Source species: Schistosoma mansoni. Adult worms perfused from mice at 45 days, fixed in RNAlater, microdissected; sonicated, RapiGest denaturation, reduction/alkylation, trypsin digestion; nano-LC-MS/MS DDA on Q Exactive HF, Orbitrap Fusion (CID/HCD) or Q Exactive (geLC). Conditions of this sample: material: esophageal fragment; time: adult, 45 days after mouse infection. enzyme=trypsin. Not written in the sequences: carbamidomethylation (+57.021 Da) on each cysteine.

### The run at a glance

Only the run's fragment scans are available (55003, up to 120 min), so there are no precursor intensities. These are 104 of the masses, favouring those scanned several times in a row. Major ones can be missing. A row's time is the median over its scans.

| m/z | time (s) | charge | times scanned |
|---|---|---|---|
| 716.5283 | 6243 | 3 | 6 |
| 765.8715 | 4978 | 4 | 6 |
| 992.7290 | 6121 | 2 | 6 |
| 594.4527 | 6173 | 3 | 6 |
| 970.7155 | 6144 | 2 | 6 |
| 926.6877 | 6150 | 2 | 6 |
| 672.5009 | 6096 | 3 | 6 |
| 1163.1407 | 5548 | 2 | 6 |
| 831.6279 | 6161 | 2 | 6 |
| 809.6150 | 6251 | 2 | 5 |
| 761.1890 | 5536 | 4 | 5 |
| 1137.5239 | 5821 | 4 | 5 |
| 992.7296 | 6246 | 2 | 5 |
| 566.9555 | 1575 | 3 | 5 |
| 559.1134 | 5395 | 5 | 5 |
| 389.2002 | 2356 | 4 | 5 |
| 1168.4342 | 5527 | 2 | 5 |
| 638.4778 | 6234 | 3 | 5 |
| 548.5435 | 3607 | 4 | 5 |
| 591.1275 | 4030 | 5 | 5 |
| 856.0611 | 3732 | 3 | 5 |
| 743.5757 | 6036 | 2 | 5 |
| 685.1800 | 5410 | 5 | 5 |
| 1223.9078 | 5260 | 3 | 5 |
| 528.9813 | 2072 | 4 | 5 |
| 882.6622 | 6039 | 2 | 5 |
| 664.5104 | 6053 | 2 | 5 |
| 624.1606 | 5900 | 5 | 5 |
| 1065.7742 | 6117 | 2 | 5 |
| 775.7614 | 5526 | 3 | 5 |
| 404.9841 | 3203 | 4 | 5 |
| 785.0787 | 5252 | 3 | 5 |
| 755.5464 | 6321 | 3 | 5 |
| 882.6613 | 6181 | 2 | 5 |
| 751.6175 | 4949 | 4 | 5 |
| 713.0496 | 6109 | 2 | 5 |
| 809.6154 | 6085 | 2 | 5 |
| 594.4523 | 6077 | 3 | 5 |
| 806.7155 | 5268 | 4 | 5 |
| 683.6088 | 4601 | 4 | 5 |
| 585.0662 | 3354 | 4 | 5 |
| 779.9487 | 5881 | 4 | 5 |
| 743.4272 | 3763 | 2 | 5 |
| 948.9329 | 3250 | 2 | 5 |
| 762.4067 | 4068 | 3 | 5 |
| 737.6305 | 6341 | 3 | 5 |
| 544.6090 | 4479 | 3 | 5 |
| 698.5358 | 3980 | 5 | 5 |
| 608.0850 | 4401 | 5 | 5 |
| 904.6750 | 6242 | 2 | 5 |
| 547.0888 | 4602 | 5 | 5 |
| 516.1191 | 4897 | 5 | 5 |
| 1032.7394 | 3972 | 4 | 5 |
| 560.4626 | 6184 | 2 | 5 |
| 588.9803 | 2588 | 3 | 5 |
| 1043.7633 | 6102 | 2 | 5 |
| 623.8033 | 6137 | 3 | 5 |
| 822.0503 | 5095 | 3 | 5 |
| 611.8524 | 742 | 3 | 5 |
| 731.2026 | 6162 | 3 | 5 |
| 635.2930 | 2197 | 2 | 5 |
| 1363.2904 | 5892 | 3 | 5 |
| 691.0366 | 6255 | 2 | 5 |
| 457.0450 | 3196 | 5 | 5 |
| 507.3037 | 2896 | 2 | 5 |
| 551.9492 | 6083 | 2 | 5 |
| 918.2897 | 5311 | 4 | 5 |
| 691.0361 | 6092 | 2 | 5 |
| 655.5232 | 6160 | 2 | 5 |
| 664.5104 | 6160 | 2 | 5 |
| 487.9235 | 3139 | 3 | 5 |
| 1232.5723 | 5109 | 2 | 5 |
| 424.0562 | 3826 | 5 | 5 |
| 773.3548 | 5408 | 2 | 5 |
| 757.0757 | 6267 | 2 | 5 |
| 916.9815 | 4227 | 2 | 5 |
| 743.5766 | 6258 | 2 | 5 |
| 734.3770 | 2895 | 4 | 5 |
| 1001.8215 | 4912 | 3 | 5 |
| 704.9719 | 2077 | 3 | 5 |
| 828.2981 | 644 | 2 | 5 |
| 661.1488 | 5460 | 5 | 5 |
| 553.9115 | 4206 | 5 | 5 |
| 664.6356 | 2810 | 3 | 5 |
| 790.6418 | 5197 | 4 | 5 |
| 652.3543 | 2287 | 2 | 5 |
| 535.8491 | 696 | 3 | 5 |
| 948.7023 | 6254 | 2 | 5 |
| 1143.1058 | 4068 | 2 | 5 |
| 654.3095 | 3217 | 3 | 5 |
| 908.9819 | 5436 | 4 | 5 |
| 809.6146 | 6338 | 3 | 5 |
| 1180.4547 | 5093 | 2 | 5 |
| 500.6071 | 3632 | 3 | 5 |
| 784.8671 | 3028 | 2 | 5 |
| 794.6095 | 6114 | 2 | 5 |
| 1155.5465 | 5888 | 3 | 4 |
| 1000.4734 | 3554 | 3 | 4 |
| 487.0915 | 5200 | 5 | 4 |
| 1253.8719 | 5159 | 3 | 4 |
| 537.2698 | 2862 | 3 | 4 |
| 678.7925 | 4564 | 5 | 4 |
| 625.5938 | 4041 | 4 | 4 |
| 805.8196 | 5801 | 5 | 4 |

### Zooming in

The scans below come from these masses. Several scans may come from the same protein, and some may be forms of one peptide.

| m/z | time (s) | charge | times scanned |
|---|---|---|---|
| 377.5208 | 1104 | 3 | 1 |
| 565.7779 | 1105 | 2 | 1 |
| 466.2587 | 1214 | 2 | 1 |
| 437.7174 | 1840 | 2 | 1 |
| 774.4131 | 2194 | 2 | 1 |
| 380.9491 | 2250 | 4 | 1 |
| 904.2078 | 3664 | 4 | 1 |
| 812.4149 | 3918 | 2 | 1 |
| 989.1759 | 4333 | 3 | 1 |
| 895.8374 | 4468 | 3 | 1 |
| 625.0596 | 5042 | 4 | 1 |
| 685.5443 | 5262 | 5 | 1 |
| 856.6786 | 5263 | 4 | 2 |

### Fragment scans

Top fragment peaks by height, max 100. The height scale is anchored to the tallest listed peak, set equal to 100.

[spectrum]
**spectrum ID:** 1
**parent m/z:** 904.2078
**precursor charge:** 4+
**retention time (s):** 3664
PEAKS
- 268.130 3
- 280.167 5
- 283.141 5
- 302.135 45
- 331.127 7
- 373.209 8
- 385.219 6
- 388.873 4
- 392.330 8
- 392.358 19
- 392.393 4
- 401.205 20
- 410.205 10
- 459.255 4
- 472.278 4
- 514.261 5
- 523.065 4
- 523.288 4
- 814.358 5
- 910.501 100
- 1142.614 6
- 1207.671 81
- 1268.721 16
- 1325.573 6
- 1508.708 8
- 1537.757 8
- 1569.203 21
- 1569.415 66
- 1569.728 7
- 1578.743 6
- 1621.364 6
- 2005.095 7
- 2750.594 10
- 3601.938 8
Top hit: TAEVVATGEDDHINPSILDVNDTPSIPSVIEHTK, 0.60; else anything else, 0.40
Assigned peaks:
y_8+ 910.501
y_11+ 1207.671
b_3+ 302.135
b_4+ 401.205
a_4+ 373.209
int NDT 331.127
y_3+ 385.219
y_4+ 514.261

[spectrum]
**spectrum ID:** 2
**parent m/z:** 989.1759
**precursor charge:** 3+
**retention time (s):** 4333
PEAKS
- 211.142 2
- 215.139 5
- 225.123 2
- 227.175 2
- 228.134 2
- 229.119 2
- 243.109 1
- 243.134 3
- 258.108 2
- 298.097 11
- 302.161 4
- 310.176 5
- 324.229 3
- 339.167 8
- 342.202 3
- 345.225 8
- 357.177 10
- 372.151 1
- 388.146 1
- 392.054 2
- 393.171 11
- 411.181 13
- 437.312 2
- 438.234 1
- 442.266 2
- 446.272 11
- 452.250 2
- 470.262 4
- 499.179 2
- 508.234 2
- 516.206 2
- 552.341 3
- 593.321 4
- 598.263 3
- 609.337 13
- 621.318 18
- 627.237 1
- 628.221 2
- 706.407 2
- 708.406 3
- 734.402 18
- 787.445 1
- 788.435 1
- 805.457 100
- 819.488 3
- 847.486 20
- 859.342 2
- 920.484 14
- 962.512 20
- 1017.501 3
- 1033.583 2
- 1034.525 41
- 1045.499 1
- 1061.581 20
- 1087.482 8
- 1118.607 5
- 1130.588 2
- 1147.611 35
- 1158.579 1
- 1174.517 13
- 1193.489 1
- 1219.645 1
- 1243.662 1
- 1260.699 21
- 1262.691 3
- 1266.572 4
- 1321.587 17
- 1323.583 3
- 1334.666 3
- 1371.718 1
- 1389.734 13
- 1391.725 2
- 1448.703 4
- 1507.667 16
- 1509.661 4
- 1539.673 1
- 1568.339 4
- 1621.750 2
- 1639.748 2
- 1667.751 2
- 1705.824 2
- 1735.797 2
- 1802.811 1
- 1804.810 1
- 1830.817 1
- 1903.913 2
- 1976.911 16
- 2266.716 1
Top hit: HCLPILLDVGTDNQELLNDPVYTGIR, 0.99
Assigned peaks:
y_7+ 805.457
y_9+ 1034.525
y_10+ 1147.611
y_11+ 1260.699
b_8+ 962.512
b_9+ 1061.581
b_7+ 847.486
b_6+ 734.402
b_5+ 621.318
y_8+ 920.484
y_5+ 609.337
b_3+ 411.181
y_12+ 1389.734
b_2+ 298.097
y_4+ 446.272
b_3-H2O+ 393.171
y_3+ 345.225
int EL-CO 215.139
b_10+ 1118.607
int ELLN 470.262
a_5+ 593.321
b_12+ 1334.666
int PILLD 552.341
y_6+ 708.406
int LLD 342.202
a_7+ 819.488
int EL 243.134
int LPI 324.229
y_9-NH3+ 1017.501
b_15+ 1705.824
a_6+ 706.407
y_10-NH3+ 1130.588
a_9+ 1033.583
int LN 228.134
int EL-H2O 225.123
int LPIL 437.312
int IL 227.175
int QE 258.108
int LD 229.119
b_4+ 508.234
int NQE 372.151
int GTDN 388.146
y_12-H2O+ 1371.718
y_7-NH3+ 788.435
int NQ 243.109
y_11-NH3+ 1243.662
y_7-H2O+ 787.445
b_11+ 1219.645

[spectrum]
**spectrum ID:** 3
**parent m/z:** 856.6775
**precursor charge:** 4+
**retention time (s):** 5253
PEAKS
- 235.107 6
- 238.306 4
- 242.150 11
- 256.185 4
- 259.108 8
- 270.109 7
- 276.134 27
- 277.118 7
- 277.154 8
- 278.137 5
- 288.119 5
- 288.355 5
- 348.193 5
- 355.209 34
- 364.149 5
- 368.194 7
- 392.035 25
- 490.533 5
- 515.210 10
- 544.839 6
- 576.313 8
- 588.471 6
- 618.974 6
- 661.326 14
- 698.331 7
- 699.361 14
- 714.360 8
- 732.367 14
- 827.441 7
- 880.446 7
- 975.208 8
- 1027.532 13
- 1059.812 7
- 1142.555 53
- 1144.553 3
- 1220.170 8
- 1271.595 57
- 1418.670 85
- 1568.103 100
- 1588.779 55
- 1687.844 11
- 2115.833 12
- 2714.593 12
Top hit: FQSAAVGALQEASEAYLVGLFEDTNLCAIHAK, 0.90
Assigned peaks:
y_12+ 1418.670
y_11+ 1271.595
y_14+ 1588.779
y_10+ 1142.555
y_3+ 355.209
b_2+ 276.134
b_8+ 732.367
y_6+ 699.361
b_7+ 661.326
y_9+ 1027.532
int LQ 242.150
y_15+ 1687.844
int YL 277.154
b_8-H2O+ 714.360
b_2-NH3+ 259.108
int FE 277.118
b_9-H2O+ 827.441
int EAS-H2O 270.109
int AY 235.107
int AYL 348.193
int EAY 364.149
int EAS 288.119

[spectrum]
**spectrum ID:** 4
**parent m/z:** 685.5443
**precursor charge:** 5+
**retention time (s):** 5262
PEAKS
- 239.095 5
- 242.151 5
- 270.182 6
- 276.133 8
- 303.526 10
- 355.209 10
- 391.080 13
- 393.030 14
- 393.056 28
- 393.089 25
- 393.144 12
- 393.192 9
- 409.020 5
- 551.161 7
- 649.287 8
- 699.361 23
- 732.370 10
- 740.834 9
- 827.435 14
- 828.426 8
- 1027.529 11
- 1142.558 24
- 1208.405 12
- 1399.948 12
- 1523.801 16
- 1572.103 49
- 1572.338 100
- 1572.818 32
Same neutral mass as scan 3, in a different charge state and at about the same time. The peaks in common include that scan's b_2+, b_8+, y_3+, y_6+, y_9+ and y_10+.
Top hit: FQSAAVGALQEASEAYLVGLFEDTNLCAIHAK, 0.60; else anything else, 0.40
Assigned peaks:
y_10+ 1142.558
y_6+ 699.361
b_9-H2O+ 827.435
y_9+ 1027.529
y_3+ 355.209
b_8+ 732.370
b_9-NH3+ 828.426
b_2+ 276.133
int LVG 270.182
int AAV 242.151

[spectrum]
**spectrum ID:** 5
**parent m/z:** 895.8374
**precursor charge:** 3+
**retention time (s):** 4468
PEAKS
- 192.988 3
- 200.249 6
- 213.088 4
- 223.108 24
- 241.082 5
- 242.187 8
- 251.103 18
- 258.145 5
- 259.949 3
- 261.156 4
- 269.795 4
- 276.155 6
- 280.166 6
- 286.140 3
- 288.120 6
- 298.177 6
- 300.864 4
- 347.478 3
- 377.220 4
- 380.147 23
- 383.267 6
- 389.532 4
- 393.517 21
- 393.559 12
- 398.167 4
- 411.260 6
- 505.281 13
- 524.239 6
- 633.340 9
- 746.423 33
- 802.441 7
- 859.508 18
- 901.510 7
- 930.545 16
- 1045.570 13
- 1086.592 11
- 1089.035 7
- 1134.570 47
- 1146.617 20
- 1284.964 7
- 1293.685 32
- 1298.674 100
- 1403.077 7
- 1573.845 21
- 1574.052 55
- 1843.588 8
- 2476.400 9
Top hit: LKPTVIIGASGQGGIFTDAILQQMVK, 0.90
Assigned peaks:
y_6+ 746.423
y_11+ 1293.685
y_10+ 1146.617
y_7+ 859.508
y_8+ 930.545
y_4+ 505.281
y_9+ 1045.570
y_5+ 633.340
b_2+ 242.187
int TDA 288.120
int PTV 298.177
b_7++ 383.267
int PTVI 411.260
int PTV-H2O 280.166
y_3+ 377.220

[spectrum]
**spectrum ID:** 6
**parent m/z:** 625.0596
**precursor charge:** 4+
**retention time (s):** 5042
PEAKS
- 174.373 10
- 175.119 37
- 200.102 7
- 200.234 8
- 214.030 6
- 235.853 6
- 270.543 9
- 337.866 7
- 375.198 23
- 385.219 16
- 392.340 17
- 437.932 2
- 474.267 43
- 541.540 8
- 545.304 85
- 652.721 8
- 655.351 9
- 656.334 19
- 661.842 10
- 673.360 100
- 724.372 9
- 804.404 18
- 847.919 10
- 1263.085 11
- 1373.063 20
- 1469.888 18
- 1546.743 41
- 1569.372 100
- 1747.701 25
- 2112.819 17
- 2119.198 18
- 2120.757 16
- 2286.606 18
Top hit: IRDERYDELIENFMQAVAER, 0.90
Assigned peaks:
y_6+ 673.360
y_5+ 545.304
y_4+ 474.267
b_12+ 1546.743
y_1+ 175.119
y_3+ 375.198
y_6-NH3+ 656.334
y_7+ 804.404
b_3+ 385.219
y_6-H2O+ 655.351
int QA 200.102

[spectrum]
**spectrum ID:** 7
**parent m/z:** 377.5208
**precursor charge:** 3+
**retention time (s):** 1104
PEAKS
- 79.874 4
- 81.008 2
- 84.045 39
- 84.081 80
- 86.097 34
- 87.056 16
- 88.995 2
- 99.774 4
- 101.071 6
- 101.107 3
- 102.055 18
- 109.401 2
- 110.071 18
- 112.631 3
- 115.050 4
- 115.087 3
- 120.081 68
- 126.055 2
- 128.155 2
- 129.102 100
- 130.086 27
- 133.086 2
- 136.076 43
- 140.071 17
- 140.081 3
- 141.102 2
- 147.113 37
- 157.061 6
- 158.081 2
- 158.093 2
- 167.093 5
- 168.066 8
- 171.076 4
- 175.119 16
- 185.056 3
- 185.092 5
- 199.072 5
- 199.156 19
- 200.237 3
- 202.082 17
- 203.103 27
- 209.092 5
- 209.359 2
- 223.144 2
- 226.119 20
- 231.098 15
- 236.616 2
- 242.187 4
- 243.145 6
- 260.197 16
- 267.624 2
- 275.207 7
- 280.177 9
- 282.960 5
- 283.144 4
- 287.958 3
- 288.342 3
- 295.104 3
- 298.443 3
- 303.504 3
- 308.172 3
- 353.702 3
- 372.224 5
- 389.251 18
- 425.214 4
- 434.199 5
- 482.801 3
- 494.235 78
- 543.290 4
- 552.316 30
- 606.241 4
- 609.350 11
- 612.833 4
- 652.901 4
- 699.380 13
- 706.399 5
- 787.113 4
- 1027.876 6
Top hit: TESNFYNKK, 0.99
Assigned peaks:
y_1-H2O+ 129.102
K-NH3 immonium 84.081
F immonium 120.081
Y immonium 136.076
E-H2O immonium 84.045
y_1+ 147.113
y_4+ 552.316
y_1-NH3+ 130.086
a_2+ 203.103
E immonium 102.055
y_3+ 389.251
N immonium 87.056
b_2+ 231.098
y_5+ 699.380
y_2+ 275.207
y_3-NH3+ 372.224
K immonium 101.107

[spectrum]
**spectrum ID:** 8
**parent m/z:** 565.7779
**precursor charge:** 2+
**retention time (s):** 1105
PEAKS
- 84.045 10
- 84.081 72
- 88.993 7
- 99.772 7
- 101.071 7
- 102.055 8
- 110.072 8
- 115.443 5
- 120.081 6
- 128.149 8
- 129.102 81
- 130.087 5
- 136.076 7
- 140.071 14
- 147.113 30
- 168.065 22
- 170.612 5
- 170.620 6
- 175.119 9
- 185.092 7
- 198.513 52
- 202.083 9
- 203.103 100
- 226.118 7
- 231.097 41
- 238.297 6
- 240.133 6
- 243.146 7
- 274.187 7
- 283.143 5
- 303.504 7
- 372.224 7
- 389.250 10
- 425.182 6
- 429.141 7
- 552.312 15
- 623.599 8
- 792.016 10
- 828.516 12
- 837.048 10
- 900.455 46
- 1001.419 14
Same neutral mass as scan 7, at another charge and at about the same time. Shared peaks include that scan's b_2+, y_1+, y_3+ and y_4+.
Top hit: TESNFYNKK, 0.99
Assigned peaks:
a_2+ 203.103
y_1-H2O+ 129.102
K-NH3 immonium 84.081
y_7+ 900.455
b_2+ 231.097
y_1+ 147.113
y_4+ 552.312
y_3+ 389.250
E-H2O immonium 84.045
E immonium 102.055
y_3-NH3+ 372.224
Y immonium 136.076
F immonium 120.081
int NFY 425.182
y_1-NH3+ 130.087

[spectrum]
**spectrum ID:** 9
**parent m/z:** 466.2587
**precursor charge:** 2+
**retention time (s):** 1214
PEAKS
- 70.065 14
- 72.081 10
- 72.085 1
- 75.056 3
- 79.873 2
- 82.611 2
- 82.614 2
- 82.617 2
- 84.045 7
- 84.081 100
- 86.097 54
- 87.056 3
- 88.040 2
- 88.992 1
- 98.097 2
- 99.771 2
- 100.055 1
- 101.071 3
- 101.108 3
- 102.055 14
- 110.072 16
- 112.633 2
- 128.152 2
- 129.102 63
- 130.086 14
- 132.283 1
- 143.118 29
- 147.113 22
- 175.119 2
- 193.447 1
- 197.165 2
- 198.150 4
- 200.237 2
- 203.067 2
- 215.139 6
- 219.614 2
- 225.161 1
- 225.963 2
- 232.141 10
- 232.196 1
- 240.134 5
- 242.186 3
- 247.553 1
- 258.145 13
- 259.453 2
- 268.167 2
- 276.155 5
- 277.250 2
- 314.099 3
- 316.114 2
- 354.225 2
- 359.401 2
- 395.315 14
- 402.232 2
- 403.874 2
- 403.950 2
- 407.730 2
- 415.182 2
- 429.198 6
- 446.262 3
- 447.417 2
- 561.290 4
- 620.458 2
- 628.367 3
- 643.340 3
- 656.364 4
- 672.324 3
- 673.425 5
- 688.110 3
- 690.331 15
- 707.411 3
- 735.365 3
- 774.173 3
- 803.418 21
Top hit: KLEDAVEK, 0.99
Assigned peaks:
K-NH3 immonium 84.081
y_1-H2O+ 129.102
L/I immonium 86.097
y_1+ 147.113
y_7+ 803.418
y_6+ 690.331
E immonium 102.055
y_1-NH3+ 130.086
y_2-H2O+ 258.145
V immonium 72.081
E-H2O immonium 84.045
int LEDA 429.198
y_2+ 276.155
b_6+ 656.364
y_5+ 561.290
y_4+ 446.262
a_6+ 628.367
a_1+ 101.108
b_2+ 242.186
y_6-H2O+ 672.324
int EDAV 415.182
D immonium 88.040
int EDA 316.114
b_2-NH3+ 225.161

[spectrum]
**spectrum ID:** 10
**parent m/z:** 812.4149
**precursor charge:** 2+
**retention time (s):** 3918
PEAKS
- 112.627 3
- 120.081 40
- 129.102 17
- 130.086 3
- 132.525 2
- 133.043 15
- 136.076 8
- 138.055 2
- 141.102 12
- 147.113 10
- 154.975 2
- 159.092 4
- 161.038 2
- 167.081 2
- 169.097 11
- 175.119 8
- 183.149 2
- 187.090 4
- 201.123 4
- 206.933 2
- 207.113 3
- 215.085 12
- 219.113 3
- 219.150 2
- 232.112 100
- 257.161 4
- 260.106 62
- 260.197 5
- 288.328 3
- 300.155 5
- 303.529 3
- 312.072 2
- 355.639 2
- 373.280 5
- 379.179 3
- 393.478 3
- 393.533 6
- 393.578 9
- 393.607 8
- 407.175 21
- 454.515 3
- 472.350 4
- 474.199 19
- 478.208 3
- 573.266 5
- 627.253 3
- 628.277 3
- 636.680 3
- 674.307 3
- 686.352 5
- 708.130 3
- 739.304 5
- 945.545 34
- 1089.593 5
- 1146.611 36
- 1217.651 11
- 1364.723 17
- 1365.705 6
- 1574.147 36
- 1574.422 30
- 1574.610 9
Top hit: CVFAGGSPFNDVLLK, 0.99
Assigned peaks:
a_2+ 232.112
b_2+ 260.106
F immonium 120.081
y_11+ 1146.611
y_8+ 945.545
b_3+ 407.175
int PFND 474.199
y_13+ 1364.723
y_1-H2O+ 129.102
a_1+ 133.043
y_12+ 1217.651
y_1+ 147.113
y_10+ 1089.593
int PFNDVL 686.352
y_3+ 373.280
y_2+ 260.197
int PFNDV 573.266
y_4+ 472.350
y_1-NH3+ 130.086
int FA 219.113
b_4+ 478.208
a_3+ 379.179

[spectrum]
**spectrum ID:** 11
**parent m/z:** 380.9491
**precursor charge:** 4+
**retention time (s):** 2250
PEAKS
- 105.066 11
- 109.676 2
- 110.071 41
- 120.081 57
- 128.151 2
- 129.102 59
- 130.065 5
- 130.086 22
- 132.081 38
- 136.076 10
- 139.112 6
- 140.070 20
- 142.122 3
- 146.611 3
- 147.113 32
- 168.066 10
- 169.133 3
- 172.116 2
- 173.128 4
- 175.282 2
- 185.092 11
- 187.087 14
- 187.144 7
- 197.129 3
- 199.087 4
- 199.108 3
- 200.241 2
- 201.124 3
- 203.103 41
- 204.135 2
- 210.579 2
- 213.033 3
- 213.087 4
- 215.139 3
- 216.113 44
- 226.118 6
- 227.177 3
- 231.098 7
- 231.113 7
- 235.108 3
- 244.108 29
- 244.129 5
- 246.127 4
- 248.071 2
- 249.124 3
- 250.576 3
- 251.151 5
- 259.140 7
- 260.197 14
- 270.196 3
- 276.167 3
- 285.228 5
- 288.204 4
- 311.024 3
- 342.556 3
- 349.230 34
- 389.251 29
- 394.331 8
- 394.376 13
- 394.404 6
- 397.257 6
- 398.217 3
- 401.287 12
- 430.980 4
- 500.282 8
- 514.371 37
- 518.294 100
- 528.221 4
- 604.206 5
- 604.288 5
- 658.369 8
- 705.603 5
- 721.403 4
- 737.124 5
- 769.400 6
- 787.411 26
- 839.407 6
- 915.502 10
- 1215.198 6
Top hit: ITEFDKENFHIK, 0.99
Assigned peaks:
y_1-H2O+ 129.102
F immonium 120.081
H immonium 110.071
y_1+ 147.113
y_6+ 787.411
y_1-NH3+ 130.086
y_2+ 260.197
y_7+ 915.502
y_5+ 658.369
a_2+ 187.144
y_6-H2O+ 769.400
y_3+ 397.257
int ENFH 528.221
int FHI 398.217
b_2+ 215.139
b_2-H2O+ 197.129

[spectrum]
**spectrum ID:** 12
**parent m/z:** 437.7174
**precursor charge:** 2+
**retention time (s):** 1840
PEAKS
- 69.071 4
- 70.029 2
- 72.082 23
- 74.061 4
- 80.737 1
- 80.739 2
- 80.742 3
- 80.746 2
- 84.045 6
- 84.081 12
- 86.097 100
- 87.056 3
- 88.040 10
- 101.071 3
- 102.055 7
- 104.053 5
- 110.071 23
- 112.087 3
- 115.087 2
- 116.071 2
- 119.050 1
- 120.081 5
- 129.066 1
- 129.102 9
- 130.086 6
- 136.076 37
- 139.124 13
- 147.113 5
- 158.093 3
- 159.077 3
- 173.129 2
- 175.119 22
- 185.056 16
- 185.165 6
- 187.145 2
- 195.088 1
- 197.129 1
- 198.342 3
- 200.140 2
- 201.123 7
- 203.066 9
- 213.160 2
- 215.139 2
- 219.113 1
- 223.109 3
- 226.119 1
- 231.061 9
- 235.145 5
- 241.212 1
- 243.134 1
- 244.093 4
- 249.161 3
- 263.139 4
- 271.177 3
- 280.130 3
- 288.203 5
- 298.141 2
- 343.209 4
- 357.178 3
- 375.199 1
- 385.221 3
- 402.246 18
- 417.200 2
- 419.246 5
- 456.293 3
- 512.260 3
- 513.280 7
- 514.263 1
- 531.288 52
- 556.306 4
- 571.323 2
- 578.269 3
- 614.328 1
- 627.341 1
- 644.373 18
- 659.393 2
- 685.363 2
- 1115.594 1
Top hit: DDIENIR, 0.99
Assigned peaks:
L/I immonium 86.097
y_4+ 531.288
y_1+ 175.119
y_3+ 402.246
y_5+ 644.373
a_1+ 88.040
b_2+ 231.061
a_2+ 203.066
y_4-H2O+ 513.280
E immonium 102.055
E-H2O immonium 84.045
y_2+ 288.203
int EN 244.093
y_3-NH3+ 385.221
y_1-NH3+ 158.093
y_2-NH3+ 271.177
N immonium 87.056
int IEN 357.178
R-NH3 immonium 112.087
int IE-CO 215.139
y_4-NH3+ 514.263
y_5-NH3+ 627.341
int IE 243.134

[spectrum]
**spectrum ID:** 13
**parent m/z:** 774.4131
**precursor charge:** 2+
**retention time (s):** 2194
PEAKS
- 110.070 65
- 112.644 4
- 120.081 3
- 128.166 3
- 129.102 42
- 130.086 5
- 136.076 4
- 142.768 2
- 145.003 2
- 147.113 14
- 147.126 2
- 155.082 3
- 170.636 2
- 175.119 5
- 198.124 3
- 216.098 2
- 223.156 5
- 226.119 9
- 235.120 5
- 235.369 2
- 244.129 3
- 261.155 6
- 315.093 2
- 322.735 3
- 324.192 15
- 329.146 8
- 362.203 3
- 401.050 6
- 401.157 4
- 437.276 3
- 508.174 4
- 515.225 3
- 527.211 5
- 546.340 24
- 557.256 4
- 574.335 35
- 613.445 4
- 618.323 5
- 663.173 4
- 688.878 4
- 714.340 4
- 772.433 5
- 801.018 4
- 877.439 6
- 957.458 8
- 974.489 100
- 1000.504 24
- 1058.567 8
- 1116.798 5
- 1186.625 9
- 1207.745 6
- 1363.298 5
Top hit: (pyro)-QIVIHPTASQQTNK, 0.99
Assigned peaks:
y_9+ 974.489
H immonium 110.070
y_1-H2O+ 129.102
b_5+ 574.335
a_5+ 546.340
b_3+ 324.192
y_1+ 147.113
b_11+ 1186.625
y_9-NH3+ 957.458
b_10+ 1058.567
y_2+ 261.155
y_8+ 877.439
int HP 235.120
y_5+ 618.323
y_1-NH3+ 130.086
b_7+ 772.433
y_3+ 362.203
b_4+ 437.276
y_2-NH3+ 244.129
int SQ 216.098

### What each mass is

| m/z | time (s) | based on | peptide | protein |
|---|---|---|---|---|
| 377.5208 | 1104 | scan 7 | TESNFYNKK | Putative mitochondrial carrier (G4VHS7) |
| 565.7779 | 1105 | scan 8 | TESNFYNKK | Putative mitochondrial carrier (G4VHS7) |
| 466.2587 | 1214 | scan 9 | KLEDAVEK | Malic enzyme (A0A3Q0KLC0) |
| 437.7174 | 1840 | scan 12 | DDIENIR | Malic enzyme (A0A3Q0KLC0) |
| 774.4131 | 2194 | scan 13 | (pyro)-QIVIHPTASQQTNK | Putative mitochondrial carrier (G4VHS7) |
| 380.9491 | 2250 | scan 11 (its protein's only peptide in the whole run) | ITEFDKENFHIK | Archease domain-containing protein (A0A3Q0KG38) (rests on one peptide) |
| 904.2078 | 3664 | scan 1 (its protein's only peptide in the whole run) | TAEVVATGEDDHINPSILDVNDTPSIPSVIEHTK (uncertain) | Jnk stimulatory phosphatase-related (G4LYA9), if the peptide is right (rests on one peptide) |
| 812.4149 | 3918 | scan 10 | CVFAGGSPFNDVLLK | Malic enzyme (A0A3Q0KLC0) |
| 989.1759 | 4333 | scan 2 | HCLPILLDVGTDNQELLNDPVYTGIR | Malic enzyme (A0A3Q0KLC0) |
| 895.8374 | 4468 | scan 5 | LKPTVIIGASGQGGIFTDAILQQMVK | Malic enzyme (A0A3Q0KLC0) |
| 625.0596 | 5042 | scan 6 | IRDERYDELIENFMQAVAER | Malic enzyme (A0A3Q0KLC0) |
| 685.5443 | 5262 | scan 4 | FQSAAVGALQEASEAYLVGLFEDTNLCAIHAK (uncertain) | Histone H3 (C4QJB5), if the peptide is right |
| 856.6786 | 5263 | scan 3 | FQSAAVGALQEASEAYLVGLFEDTNLCAIHAK | Histone H3 (C4QJB5) |

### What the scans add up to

- Scans 2, 5, 6, 9, 10 and 12: 6 peptides of Malic enzyme (A0A3Q0KLC0). These scans cover residues 216-241, 245-264, 388-428 and 460-474 of its 603 residues.
- Scans 7, 8 and 13: 2 peptides of Putative mitochondrial carrier (G4VHS7). These scans cover residues 128-150 of its 343 residues.